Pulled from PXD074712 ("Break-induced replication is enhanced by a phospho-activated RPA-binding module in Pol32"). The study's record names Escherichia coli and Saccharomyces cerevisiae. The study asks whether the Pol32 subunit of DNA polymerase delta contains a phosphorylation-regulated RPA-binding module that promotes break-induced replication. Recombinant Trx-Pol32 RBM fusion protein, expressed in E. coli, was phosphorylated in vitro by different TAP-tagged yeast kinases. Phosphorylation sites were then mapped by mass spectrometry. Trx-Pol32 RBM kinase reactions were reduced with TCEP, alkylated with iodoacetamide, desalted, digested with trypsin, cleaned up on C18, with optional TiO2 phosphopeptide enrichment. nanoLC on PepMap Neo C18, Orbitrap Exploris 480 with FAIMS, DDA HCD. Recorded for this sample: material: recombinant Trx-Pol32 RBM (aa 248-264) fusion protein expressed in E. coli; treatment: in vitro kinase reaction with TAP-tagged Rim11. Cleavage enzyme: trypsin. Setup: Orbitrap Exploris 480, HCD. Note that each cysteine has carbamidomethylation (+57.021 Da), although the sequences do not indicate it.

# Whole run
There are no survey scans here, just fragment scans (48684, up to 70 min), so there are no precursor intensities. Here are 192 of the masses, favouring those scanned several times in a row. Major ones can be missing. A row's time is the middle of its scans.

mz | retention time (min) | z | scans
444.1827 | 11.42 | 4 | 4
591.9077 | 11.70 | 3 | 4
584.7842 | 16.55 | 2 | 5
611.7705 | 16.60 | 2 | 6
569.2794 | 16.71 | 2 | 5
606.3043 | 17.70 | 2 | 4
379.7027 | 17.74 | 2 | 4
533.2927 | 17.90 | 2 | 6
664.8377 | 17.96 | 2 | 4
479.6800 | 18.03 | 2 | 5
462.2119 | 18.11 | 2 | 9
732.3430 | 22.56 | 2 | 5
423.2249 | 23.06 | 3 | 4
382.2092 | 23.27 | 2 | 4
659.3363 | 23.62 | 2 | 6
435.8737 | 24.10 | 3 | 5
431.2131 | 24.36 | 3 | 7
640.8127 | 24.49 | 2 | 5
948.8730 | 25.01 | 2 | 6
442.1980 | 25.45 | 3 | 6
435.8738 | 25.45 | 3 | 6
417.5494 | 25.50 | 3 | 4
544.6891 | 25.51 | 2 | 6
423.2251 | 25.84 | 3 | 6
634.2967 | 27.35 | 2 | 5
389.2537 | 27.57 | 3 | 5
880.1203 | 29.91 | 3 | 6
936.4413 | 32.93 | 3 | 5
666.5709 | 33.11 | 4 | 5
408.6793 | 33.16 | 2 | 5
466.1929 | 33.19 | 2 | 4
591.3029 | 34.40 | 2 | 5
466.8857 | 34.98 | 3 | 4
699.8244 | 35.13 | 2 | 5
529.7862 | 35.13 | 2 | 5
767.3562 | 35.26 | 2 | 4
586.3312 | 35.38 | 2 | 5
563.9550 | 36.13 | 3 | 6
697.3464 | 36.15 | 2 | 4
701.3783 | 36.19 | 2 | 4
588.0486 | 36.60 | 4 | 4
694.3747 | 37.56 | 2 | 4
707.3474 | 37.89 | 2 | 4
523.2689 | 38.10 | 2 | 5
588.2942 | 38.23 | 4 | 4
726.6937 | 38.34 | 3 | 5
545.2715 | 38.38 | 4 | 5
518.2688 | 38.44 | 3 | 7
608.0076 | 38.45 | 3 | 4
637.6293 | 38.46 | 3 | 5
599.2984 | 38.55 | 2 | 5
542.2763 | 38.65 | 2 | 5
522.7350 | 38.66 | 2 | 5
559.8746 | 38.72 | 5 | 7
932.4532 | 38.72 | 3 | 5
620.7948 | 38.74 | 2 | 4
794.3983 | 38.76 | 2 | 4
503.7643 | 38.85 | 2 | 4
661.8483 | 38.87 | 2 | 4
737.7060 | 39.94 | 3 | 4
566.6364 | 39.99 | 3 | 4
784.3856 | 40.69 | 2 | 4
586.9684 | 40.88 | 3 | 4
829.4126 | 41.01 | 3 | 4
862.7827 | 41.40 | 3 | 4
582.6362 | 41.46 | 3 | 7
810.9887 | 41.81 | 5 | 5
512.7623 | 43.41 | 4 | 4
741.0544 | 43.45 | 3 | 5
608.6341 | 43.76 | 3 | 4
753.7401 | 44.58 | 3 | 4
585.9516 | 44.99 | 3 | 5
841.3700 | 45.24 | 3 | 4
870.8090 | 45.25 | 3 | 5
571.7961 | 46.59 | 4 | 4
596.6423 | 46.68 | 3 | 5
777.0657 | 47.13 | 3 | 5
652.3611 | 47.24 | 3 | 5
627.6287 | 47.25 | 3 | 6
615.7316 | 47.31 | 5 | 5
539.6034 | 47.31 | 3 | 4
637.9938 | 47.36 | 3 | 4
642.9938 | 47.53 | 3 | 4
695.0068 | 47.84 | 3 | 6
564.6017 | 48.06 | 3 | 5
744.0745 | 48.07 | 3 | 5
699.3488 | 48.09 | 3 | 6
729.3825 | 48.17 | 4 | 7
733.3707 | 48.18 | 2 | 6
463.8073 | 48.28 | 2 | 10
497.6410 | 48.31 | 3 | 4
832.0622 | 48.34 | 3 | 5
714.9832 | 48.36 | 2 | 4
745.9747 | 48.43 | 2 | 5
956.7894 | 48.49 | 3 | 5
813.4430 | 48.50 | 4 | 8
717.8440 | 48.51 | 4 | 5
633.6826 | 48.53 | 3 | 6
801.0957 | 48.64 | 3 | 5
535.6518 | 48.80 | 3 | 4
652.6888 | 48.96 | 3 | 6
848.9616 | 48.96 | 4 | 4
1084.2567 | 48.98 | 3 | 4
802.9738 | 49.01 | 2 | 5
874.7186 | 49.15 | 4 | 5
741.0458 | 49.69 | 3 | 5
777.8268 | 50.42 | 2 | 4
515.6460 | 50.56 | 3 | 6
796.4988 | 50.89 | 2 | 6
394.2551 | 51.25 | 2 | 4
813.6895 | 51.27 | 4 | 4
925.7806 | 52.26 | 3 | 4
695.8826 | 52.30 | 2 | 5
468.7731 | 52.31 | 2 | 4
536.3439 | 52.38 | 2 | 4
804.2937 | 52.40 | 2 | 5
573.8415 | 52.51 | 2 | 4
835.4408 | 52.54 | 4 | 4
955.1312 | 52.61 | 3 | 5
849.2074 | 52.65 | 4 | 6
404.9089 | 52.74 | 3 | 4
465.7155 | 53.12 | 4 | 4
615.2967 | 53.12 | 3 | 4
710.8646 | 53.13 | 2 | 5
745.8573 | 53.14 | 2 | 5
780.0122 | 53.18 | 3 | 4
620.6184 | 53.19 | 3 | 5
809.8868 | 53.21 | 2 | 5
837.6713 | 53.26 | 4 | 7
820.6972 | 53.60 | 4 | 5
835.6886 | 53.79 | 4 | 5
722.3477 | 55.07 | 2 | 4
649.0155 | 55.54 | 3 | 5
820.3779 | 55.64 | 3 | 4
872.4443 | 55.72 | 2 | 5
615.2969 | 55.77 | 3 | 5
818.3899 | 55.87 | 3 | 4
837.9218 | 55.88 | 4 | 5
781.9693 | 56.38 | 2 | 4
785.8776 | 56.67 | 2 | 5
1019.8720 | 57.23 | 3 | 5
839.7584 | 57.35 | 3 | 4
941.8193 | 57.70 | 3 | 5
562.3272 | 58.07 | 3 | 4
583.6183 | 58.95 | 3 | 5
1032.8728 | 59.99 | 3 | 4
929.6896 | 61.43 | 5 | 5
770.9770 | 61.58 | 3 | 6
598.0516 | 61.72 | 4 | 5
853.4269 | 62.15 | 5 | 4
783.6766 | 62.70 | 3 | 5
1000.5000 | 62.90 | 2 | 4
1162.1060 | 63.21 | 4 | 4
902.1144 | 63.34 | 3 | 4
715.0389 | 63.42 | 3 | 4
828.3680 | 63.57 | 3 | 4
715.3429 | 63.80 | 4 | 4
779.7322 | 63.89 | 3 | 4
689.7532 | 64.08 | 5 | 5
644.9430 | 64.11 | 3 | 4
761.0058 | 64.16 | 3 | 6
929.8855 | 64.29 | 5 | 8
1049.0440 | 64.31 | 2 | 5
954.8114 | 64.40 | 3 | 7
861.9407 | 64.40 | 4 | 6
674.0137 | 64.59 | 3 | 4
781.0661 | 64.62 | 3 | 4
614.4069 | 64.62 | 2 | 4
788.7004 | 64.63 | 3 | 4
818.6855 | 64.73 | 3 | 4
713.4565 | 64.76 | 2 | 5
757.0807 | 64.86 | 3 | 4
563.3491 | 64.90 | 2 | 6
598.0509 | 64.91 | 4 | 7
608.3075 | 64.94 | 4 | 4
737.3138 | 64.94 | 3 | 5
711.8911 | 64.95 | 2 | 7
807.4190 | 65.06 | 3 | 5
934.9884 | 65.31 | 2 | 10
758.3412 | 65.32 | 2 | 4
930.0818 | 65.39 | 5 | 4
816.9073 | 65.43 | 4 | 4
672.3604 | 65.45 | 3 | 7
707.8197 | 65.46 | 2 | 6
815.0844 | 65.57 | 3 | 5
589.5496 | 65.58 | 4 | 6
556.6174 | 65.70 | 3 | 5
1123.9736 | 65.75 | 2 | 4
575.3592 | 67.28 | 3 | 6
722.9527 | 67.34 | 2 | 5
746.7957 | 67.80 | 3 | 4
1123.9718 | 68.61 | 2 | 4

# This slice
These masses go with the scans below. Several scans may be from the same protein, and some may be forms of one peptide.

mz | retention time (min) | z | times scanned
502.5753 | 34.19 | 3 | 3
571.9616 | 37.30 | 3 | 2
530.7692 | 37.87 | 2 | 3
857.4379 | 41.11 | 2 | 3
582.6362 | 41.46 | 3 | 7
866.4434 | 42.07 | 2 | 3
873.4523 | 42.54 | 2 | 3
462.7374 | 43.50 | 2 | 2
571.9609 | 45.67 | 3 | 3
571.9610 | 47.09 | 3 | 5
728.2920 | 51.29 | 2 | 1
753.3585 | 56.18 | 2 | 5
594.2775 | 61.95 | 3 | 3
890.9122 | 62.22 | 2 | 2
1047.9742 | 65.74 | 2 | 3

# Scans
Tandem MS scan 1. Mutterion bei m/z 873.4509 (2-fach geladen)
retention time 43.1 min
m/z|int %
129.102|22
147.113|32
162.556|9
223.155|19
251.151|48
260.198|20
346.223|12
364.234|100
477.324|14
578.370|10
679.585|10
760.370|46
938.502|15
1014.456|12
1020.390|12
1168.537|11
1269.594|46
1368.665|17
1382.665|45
Identified fragments: none
Proposed peptide: unassigned

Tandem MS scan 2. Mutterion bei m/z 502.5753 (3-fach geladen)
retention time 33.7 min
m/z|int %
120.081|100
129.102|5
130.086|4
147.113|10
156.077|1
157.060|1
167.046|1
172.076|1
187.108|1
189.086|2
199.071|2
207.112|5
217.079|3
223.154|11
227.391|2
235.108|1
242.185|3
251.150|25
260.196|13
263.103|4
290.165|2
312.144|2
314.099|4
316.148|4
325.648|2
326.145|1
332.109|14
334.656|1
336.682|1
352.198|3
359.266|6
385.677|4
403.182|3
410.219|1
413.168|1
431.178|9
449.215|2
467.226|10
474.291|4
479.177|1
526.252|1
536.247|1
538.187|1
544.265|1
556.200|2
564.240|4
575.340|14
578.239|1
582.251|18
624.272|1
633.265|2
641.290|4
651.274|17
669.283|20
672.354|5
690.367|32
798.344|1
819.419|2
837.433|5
Identified fragments: y1 +K = 147.113; y2 +L = 260.196; y3 +V = 359.266; y4 +D = 474.291; y5 +T = 575.340; y6 +D = 690.367; y7 +F = 837.433; b2 +HL = 251.150; b3 +T = 352.198; b4 +D = 467.226; b5 +D = 582.251; b6 +S = 669.283; y1-H2O = 129.102; y1-NH3 = 130.086; y2-H2O = 242.185; y6-H2O = 672.354; y6-H2O(2+) = 336.682; y7-H2O = 819.419; y7-H2O(2+) = 410.219; b4-H2O = 449.215; b5-H2O = 564.240; b6-H2O = 651.274; b7-H2O = 798.344; a2 = 223.154; a6 = 641.290; int(SF-CO) = 207.112; int(SF) = 235.108; int(FD) = 263.103; int(TDD-H2O) = 314.099; int(TDV) = 316.148; int(TDD) = 332.109; int(DTDV) = 431.178; int(FDTD) = 479.177; imm F = 120.081
Proposed peptide: HLTDDSFDTDVLK
Estimated confidence: 0.99
Close rivals: none found
Protein: Thioredoxin 1 (trxA, P0AA27)

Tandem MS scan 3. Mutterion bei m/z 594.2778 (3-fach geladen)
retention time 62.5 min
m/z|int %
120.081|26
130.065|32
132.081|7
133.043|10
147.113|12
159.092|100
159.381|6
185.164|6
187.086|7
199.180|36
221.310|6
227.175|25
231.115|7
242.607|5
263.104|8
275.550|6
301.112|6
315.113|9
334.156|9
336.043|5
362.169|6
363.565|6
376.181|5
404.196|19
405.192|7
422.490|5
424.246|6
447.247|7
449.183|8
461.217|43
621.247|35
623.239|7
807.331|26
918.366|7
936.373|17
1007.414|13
Identified fragments: y1 +K = 147.113; y3 +PC = 404.196; y4 +G = 461.217; y4(2+) = 231.115; y5 +C = 621.247; y6 +W = 807.331; y7 +E = 936.373; y8 +A = 1007.414; b2 +IL = 227.175; y7-H2O = 918.366; a2 = 199.180; int(DF) = 263.104; int(CGP) = 315.113; int(FW) = 334.156; int(VDF) = 362.169; int(FWA) = 405.192; int(DFW) = 449.183; imm F = 120.081; imm C(cam) = 133.043; imm W = 159.092
Proposed peptide: ILVDFWAEWCGPCK
Estimated confidence: 0.99
Close rivals: none found
Protein: Thioredoxin 1 (trxA, P0AA27)

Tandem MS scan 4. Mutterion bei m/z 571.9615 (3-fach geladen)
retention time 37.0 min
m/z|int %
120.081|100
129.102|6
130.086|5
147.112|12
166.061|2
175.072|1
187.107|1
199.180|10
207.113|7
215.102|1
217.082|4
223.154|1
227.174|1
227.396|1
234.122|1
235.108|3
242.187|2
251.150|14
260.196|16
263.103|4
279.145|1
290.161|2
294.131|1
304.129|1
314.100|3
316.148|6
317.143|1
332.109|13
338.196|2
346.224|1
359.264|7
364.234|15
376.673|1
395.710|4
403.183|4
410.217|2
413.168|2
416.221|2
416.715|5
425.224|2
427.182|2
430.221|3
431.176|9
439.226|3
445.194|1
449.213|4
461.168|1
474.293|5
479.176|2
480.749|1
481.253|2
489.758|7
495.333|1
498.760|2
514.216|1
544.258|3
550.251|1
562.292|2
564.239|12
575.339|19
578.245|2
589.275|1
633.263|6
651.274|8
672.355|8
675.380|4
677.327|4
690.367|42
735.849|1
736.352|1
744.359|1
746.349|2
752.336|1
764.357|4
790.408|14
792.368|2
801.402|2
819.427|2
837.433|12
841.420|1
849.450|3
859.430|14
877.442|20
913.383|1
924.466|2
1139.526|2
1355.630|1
Identified fragments: y1 +K = 147.112; y2 +L = 260.196; y3 +V = 359.264; y4 +D = 474.293; y5 +T = 575.339; y6 +D = 690.367; y7 +F = 837.433; y8 +S = 924.466; y13(2+) = 744.359; b2 +II = 227.174; b3 +H = 364.234; b6 +LT[Dehydrated]D = 675.380; b6(2+) = 338.196; b7 +D = 790.408; b7(2+) = 395.710; b8 +S = 877.442; b8(2+) = 439.226; b10 +FD = 1139.526; b12 +TD = 1355.630; y1-H2O = 129.102; y1-NH3 = 130.086; y2-H2O = 242.187; y6-H2O = 672.355; y7-H2O = 819.427; y7-H2O(2+) = 410.217; y13-NH3(2+) = 735.849; b3-H2O = 346.224; b8-H2O = 859.430; b8-H2O(2+) = 430.221; a2 = 199.180; a8 = 849.450; int(DV-CO) = 187.107; int(SF-CO) = 207.113; int(DV) = 215.102; int(DT) = 217.082; int(IH-CO) = 223.154; int(SF) = 235.108; int(IH) = 251.150; int(FD) = 263.103; int(T[Dehydrated]DD) = 314.100; int(TDV) = 316.148; int(DTD) = 332.109; int(LT[Dehydrated]DD) = 427.182; int(DTDV) = 431.176; int(HLT[Dehydrated]D) = 449.213; int(FDTD) = 479.176; imm F = 120.081; y13-NH3(2+) 13C = 736.352
Proposed peptide: IIHLT[Dehydrated]DDSFDTDVLK
Estimated confidence: 0.50
Close rivals: IIHLTD[Dehydrated]DSFDTDVLK - 0.35; IIHLTDD[Dehydrated]SFDTDVLK - 0.05
The fragments leave the site open.
Protein: Thioredoxin 1 (trxA, P0AA27)

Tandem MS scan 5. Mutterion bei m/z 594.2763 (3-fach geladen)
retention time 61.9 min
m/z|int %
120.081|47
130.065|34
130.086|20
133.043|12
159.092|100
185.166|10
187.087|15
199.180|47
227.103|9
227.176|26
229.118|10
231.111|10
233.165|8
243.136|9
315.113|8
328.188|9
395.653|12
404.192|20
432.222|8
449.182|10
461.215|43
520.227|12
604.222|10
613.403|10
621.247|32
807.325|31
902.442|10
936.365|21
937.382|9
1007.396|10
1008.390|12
The same precursor as scan 3. Recurring here: scan 3's b2, y3, y4, y4(2+), y5, y6, y7 and y8.
Identified fragments: y3 +PCK = 404.192; y4 +G = 461.215; y4(2+) = 231.111; y5 +C = 621.247; y6 +W = 807.325; y7 +E = 936.365; y8 +A = 1007.396; b2 +IL = 227.176; y1-NH3 = 130.086; y5-NH3 = 604.222; y6-NH3(2+) = 395.653; a2 = 199.180; int(CGP) = 315.113; int(DFW) = 449.182; imm F = 120.081; imm C(cam) = 133.043; imm W = 159.092
Proposed peptide: ILVDFWAEWCGPCK
Estimated confidence: 0.99
Close rivals: none found
Protein: Thioredoxin 1 (trxA, P0AA27)

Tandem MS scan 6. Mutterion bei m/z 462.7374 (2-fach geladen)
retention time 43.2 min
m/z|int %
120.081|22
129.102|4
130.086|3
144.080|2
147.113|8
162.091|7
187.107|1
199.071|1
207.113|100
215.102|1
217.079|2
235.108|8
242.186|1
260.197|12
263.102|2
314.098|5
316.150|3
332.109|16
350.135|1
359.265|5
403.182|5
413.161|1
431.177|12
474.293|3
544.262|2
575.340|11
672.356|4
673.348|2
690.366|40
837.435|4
Compared with scan 2, the neutral mass is about 581.24 Da lighter. Shared peaks include scan 2's y1, y2, y3, y4, y5, y6 and y7.
Identified fragments: y1 +K = 147.113; y2 +L = 260.197; y3 +V = 359.265; y4 +D = 474.293; y5 +T = 575.340; y6 +D = 690.366; y7 +F = 837.435; b2 +SF = 235.108; b3 +D = 350.135; y1-H2O = 129.102; y1-NH3 = 130.086; y2-H2O = 242.186; y6-H2O = 672.356; a2 = 207.113; int(DV-CO) = 187.107; int(DV) = 215.102; int(FD) = 263.102; int(DTD-H2O) = 314.098; int(TDV) = 316.150; int(DTD) = 332.109; int(DTDV) = 431.177; imm F = 120.081
Proposed peptide: SFDTDVLK
Estimated confidence: 0.99
Close rivals: none found
Protein: Thioredoxin 1 (trxA, P0AA27)

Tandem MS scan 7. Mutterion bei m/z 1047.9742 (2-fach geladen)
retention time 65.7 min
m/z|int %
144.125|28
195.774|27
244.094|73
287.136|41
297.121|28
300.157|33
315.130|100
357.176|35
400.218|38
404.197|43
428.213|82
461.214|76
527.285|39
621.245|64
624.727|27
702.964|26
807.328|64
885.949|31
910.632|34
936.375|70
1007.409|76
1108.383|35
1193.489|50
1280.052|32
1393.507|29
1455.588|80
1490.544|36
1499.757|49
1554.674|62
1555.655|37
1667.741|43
Against scan 3, the neutral mass is about 314.12 Da heavier. The peaks in common include that scan's y3, y4, y5, y6, y7 and y8.
Identified fragments: y3 +PCK = 404.197; y4 +G = 461.214; y5 +C = 621.245; y6 +W = 807.328; y7 +E = 936.375; y8 +A = 1007.409; y9 +W = 1193.489; y11 +DF = 1455.588; y13 +LV = 1667.741; b3 +ADG = 244.094; b4 +A = 315.130; b5 +I = 428.213; b4-H2O = 297.121; a4 = 287.136; a5 = 400.218; int(DGAI) = 357.176
Proposed peptide: ADGAILVDFWAEWCGPCK
Estimated confidence: 0.99
Close rivals: none found
Protein: Thioredoxin 1 (trxA, P0AA27)

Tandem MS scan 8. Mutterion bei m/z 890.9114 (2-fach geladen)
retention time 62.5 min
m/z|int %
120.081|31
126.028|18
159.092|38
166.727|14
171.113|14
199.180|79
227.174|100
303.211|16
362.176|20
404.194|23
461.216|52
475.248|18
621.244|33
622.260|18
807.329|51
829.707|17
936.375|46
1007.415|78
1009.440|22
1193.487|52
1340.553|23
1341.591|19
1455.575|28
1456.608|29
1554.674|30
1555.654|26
Same neutral mass as scan 5, at another charge. Recurring here: scan 5's b2, y3, y4, y5, y6, y7 and y8.
Identified fragments: y3 +PCK = 404.194; y4 +G = 461.216; y5 +C = 621.244; y6 +W = 807.329; y7 +E = 936.375; y8 +A = 1007.415; y9 +W = 1193.487; y10 +F = 1340.553; y11 +D = 1455.575; y12 +V = 1554.674; b2 +IL = 227.174; a2 = 199.180; imm F = 120.081; imm W = 159.092
Proposed peptide: ILVDFWAEWCGPCK
Estimated confidence: 0.99
Close rivals: none found
Protein: Thioredoxin 1 (trxA, P0AA27)

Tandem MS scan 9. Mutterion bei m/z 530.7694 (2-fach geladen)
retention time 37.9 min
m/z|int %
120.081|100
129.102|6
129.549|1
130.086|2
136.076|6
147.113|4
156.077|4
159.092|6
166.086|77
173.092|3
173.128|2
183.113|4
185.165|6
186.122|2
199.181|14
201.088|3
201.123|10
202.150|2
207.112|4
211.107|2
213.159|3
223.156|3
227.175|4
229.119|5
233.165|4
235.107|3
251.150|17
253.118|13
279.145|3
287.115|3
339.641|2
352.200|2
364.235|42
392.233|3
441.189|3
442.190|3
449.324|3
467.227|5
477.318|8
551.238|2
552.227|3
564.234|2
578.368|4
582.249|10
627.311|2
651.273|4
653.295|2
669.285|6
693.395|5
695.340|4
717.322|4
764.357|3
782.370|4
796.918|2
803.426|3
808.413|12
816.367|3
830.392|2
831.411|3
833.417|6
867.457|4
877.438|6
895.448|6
Identified fragments: y1 +F = 166.086; y2 +S = 253.118; b2 +II = 227.175; b3 +H = 364.235; b4 +L = 477.318; b5 +T = 578.368; b6 +D = 693.395; b7 +D = 808.413; b8 +S = 895.448; y2-H2O = 235.107; b8-H2O = 877.438; a2 = 199.181; a4 = 449.324; a8 = 867.457; int(IH-CO) = 223.156; int(IH) = 251.150; int(HLT) = 352.200; int(HLTD) = 467.227; imm F = 120.081
Proposed peptide: IIHLTDDSF
Estimated confidence: 0.99
Close rivals: none found
Protein: Thioredoxin 1 (trxA, P0AA27)

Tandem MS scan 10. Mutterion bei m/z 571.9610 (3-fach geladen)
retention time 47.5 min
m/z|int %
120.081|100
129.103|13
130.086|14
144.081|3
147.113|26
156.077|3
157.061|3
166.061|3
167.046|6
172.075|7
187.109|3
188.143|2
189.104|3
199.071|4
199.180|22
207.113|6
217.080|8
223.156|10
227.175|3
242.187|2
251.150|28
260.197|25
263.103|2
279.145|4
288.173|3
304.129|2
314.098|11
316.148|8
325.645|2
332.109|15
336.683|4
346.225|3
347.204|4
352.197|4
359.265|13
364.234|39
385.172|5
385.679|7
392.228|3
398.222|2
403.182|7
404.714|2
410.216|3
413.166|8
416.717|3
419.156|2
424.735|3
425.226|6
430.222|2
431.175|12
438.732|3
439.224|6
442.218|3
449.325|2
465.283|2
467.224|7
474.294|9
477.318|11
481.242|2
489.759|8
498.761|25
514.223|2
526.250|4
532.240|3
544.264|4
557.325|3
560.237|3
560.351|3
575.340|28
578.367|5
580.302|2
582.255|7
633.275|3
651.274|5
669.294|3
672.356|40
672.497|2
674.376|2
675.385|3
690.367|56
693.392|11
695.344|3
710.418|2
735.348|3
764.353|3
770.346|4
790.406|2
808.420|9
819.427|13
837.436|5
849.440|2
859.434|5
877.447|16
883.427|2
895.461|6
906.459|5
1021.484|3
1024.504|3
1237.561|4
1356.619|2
Relative to scan 2, this peptide measures about 208.16 Da heavier. Recurring here: that scan's y1, y2, y3, y4, y5, y6 and y7. Moved by the same mass: scan 2's b6 to 877.447 (b8 here).
Identified fragments: y1 +K = 147.113; y2 +L = 260.197; y3 +V = 359.265; y4 +D = 474.294; y5 +T = 575.340; y5(2+) = 288.173; y6 +D = 690.367; y7 +F = 837.436; y8 +S[Dehydrated] = 906.459; y9 +D = 1021.484; y11 +TD = 1237.561; b2 +II = 227.175; b3 +H = 364.234; b4 +L = 477.318; b5 +T = 578.367; b6 +D = 693.392; b6(2+) = 347.204; b7 +D = 808.420; b7(2+) = 404.714; b8 +S[Dehydrated] = 877.447; b8(2+) = 439.224; b9 +F = 1024.504; y1-H2O = 129.103; y1-NH3 = 130.086; y2-H2O = 242.187; y5-H2O = 557.325; y6-H2O = 672.356; y6-H2O(2+) = 336.683; y7-H2O = 819.427; y7-H2O(2+) = 410.216; y13-H2O(2+) = 735.348; b3-H2O = 346.225; b5-H2O = 560.351; b6-H2O = 675.385; b7-H2O = 790.406; b8-H2O = 859.434; b8-H2O(2+) = 430.222; a2 = 199.180; a4 = 449.325; int(TD-H2O) = 199.071; int(TD) = 217.080; int(IH-CO) = 223.156; int(IH) = 251.150; int(FD) = 263.103; int(TDD-H2O) = 314.098; int(TDV) = 316.148; int(TDD) = 332.109; int(HLT) = 352.197; int(DTDV) = 431.175; int(IHLT) = 465.283; int(HLTD) = 467.224; imm F = 120.081
Proposed peptide: IIHLTDDS[Dehydrated]FDTDVLK
Estimated confidence: 0.85
Close rivals: none found
Protein: Thioredoxin 1 (trxA, P0AA27)

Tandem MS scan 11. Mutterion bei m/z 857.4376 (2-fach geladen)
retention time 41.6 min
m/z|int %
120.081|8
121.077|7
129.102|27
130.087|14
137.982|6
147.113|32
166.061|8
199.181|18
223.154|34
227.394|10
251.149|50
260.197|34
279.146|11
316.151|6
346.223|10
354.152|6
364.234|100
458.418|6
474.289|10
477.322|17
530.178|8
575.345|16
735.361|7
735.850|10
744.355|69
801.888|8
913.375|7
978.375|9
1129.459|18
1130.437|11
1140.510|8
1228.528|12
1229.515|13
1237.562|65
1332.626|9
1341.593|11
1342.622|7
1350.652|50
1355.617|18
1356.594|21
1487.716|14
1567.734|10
Identified fragments: y1 +K = 147.113; y2 +L = 260.197; y4 +DV = 474.289; y5 +T = 575.345; y11 = 1237.562; y12 +L = 1350.652; y13 +H = 1487.716; y13(2+) = 744.355; b3 +IIH = 364.234; b4 +L = 477.322; b12 = 1355.617; b14 +VL = 1567.734; y1-H2O = 129.102; y1-NH3 = 130.087; y12-H2O = 1332.626; y13-H2O(2+) = 735.361; y13-NH3(2+) = 735.850; b3-H2O = 346.223; a2 = 199.181; int(IH-CO) = 223.154; int(IH) = 251.149; int(TDV) = 316.151; imm F = 120.081
Proposed peptide: IIHLT[Dehydrated]DDSFDTDVLK
Estimated confidence: 0.20
Close rivals: IIHLTDDS[Dehydrated]FDTDVLK - 0.20; IIHLTDDSFD[Dehydrated]TDVLK - 0.15; IIHLTD[Dehydrated]DSFDTDVLK - 0.15
The fragments leave the site open.
Protein: Thioredoxin 1 (trxA, P0AA27), if the peptide is right

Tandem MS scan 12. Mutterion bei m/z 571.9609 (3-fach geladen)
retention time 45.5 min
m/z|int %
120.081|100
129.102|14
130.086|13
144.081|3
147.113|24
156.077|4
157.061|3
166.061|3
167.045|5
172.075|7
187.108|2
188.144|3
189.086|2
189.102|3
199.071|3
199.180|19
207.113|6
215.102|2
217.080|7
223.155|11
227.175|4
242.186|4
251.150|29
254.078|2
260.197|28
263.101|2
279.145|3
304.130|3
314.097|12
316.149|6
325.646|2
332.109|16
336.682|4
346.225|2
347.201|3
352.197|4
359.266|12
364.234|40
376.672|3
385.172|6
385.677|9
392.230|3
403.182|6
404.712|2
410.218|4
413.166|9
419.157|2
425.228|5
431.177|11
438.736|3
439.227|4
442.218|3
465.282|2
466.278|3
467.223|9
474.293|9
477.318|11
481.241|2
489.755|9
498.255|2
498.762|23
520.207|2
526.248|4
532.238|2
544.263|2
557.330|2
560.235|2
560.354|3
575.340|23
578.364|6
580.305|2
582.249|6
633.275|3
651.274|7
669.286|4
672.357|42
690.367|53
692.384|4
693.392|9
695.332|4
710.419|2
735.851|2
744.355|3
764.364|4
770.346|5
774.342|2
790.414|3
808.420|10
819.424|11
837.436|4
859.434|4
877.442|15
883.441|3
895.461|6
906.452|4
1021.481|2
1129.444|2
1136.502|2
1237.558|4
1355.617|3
Identified fragments: none
Proposed peptide: unidentified

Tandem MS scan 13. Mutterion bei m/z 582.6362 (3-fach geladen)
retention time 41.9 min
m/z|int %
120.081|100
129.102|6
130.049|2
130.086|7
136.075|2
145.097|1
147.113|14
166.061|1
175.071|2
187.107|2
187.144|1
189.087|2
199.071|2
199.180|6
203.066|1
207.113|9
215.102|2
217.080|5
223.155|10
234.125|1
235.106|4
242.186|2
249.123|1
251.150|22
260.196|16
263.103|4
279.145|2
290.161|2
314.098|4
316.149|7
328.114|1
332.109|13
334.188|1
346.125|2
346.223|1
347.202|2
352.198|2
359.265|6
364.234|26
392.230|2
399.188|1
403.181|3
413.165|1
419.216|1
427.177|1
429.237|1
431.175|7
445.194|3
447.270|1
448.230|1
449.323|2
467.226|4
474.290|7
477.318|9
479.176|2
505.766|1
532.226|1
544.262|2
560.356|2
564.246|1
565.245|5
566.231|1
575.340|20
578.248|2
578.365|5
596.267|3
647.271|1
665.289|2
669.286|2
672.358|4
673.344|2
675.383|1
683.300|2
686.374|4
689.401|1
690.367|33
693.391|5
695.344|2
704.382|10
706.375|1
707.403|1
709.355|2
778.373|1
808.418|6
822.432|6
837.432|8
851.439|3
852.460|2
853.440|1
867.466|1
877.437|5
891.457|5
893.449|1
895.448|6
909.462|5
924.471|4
Identified fragments: none
Proposed peptide: unknown

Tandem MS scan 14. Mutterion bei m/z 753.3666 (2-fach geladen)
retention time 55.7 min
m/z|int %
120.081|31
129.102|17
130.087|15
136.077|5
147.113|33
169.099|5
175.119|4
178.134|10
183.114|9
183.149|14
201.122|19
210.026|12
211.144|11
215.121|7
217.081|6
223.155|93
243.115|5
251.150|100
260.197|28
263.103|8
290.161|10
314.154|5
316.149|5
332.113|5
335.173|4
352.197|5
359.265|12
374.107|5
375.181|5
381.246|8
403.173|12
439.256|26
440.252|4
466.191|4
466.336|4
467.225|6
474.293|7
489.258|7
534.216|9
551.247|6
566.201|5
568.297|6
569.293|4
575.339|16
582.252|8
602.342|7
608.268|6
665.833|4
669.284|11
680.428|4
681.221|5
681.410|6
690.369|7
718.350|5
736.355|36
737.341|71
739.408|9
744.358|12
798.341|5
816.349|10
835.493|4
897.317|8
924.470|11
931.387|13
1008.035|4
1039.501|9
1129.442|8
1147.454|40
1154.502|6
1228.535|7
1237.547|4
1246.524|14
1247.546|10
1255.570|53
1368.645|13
Same neutral mass as scan 2, in a different charge state, but 22 min later. The peaks in common include scan 2's b5, b6, y1, y2, y3, y4, y5 and y6.
Identified fragments: y1 +K = 147.113; y2 +L = 260.197; y3 +V = 359.265; y4 +D = 474.293; y5 +T = 575.339; y6 +D = 690.369; y8 +SF = 924.470; y9 +D = 1039.501; y11 +TD = 1255.570; y12 +L = 1368.645; b2 +HL = 251.150; b3 +T = 352.197; b4 +D = 467.225; b5 +D = 582.252; b6 +S = 669.284; b7 +F = 816.349; b8 +D = 931.387; b8(2+) = 466.191; b10 +TD = 1147.454; b11 +V = 1246.524; y1-H2O = 129.102; y1-NH3 = 130.087; y11-H2O = 1237.547; b7-H2O = 798.341; b10-H2O = 1129.442; a2 = 223.155; precursor-H2O(2+) = 744.358; int(TD) = 217.081; int(FD) = 263.103; int(TDV) = 316.149; imm F = 120.081
Proposed peptide: HLTDDSFDTDVLK
Estimated confidence: 0.90
Close rivals: none found
Protein: Thioredoxin 1 (trxA, P0AA27)

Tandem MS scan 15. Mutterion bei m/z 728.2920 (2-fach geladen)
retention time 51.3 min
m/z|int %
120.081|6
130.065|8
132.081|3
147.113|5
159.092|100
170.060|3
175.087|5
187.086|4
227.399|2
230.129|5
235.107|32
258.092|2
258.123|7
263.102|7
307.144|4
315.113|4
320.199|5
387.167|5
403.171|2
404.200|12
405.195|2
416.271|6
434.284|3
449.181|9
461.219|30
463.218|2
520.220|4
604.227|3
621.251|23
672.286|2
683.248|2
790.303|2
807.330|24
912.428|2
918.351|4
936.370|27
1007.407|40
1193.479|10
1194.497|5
Relative to scan 5, this peptide measures about 325.24 Da lighter. The peaks in common include that scan's y3, y4, y5, y6, y7 and y8.
Identified fragments: y1 +K = 147.113; y2 +C = 307.144; y3 +P = 404.200; y4 +G = 461.219; y5 +C = 621.251; y6 +W = 807.330; y7 +E = 936.370; y8 +A = 1007.407; y9 +W = 1193.479; b2 +DF = 263.102; b3 +W = 449.181; b4 +A = 520.220; y3-NH3 = 387.167; y5-NH3 = 604.227; y6-NH3 = 790.303; y7-H2O = 918.351; a2 = 235.107; int(WA-CO) = 230.129; int(PC) = 258.092; int(WA) = 258.123; int(CGP) = 315.113; int(FWA) = 405.195; imm F = 120.081; imm W = 159.092
Proposed peptide: DFWAEWCGPCK
Estimated confidence: 0.99
Close rivals: none found
Protein: Thioredoxin 1 (trxA, P0AA27)

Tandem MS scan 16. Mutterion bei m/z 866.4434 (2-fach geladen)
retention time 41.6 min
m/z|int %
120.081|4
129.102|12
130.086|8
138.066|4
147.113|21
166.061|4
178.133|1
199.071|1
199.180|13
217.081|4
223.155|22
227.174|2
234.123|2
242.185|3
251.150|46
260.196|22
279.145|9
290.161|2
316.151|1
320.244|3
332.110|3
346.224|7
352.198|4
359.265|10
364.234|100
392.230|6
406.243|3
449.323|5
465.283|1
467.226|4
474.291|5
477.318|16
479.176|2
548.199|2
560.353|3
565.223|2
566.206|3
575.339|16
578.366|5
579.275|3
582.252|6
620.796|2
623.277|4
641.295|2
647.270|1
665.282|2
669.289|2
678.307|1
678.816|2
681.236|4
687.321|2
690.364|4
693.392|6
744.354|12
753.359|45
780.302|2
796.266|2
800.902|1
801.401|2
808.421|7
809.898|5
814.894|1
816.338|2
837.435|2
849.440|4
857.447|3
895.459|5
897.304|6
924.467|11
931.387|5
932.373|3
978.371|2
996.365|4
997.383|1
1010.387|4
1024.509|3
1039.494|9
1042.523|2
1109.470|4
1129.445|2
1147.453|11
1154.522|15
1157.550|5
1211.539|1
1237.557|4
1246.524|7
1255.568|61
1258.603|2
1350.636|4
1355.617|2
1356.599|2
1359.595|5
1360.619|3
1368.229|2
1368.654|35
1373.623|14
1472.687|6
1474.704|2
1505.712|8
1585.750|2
Compared with scan 10, this peptide measures about 18.01 Da heavier. Recurring here: scan 10's b7, y1, y2, y3, y4, y5, y6 and y7. Shifted by that mass: scan 10's b8 to 895.459, b9 to 1042.523, y8 to 924.467, y9 to 1039.494, y11 to 1255.568.
Identified fragments: y1 +K = 147.113; y2 +L = 260.196; y3 +V = 359.265; y4 +D = 474.291; y5 +T = 575.339; y6 +D = 690.364; y7 +F = 837.435; y8 +S = 924.467; y9 +D = 1039.494; y10 +D = 1154.522; y11 +T = 1255.568; y12 +L = 1368.654; y13 +H = 1505.712; y13(2+) = 753.359; y14(2+) +I = 809.898; b2 +II = 227.174; b3 +H = 364.234; b4 +L = 477.318; b5 +T = 578.366; b6 +D = 693.392; b7 +D = 808.421; b8 +S = 895.459; b9 +F = 1042.523; b10 +D = 1157.550; b10(2+) = 579.275; b11 +T = 1258.603; b12 +D = 1373.623; b12(2+) = 687.321; b13 +V = 1472.687; y1-H2O = 129.102; y1-NH3 = 130.086; y2-H2O = 242.185; y11-H2O = 1237.557; y12-H2O = 1350.636; y13-H2O(2+) = 744.354; y14-H2O(2+) = 800.902; b3-H2O = 346.224; b5-H2O = 560.353; b9-H2O = 1024.509; b11-H2O(2+) = 620.796; b12-H2O = 1355.617; b12-H2O(2+) = 678.307; a2 = 199.180; a4 = 449.323; int(TD-H2O) = 199.071; int(TD) = 217.081; int(IH-CO) = 223.155; int(IH) = 251.150; int(TDV) = 316.151; int(TDD) = 332.110; int(HLT) = 352.198; int(IHLT) = 465.283; int(HLTD) = 467.226; int(FDTD) = 479.176; imm F = 120.081; y14-H2O(2+) 13C = 801.401
Proposed peptide: IIHLTDDSFDTDVLK
Estimated confidence: 0.99
Close rivals: none found
Protein: Thioredoxin 1 (trxA, P0AA27)

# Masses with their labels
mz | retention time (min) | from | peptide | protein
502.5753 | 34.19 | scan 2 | HLTDDSFDTDVLK | trxA
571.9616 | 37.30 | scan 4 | IIHLT[Dehydrated]DDSFDTDVLK (site uncertain) | trxA
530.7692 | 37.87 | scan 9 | IIHLTDDSF | trxA
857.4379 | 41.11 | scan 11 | IIHLT[Dehydrated]DDSFDTDVLK (only a guess) | trxA, if the peptide is right
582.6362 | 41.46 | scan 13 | not assigned | -
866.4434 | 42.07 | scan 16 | IIHLTDDSFDTDVLK | trxA
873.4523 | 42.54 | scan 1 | not assigned | -
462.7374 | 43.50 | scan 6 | SFDTDVLK | trxA
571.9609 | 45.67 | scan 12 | not assigned | -
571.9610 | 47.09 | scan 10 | IIHLTDDS[Dehydrated]FDTDVLK | trxA
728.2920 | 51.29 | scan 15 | DFWAEWCGPCK | trxA
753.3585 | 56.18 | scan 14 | HLTDDSFDTDVLK | trxA
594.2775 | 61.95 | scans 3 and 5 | ILVDFWAEWCGPCK | trxA
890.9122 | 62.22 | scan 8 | ILVDFWAEWCGPCK | trxA
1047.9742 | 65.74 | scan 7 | ADGAILVDFWAEWCGPCK | trxA

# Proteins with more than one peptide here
- Scans 2, 3, 4, 5, 6, 7, 8, 9, 10, 14, 15 and 16: 7 peptides of Thioredoxin 1 (trxA, P0AA27). These scans cover residues 5-37 of its 109 residues. Scan 11 may belong here too.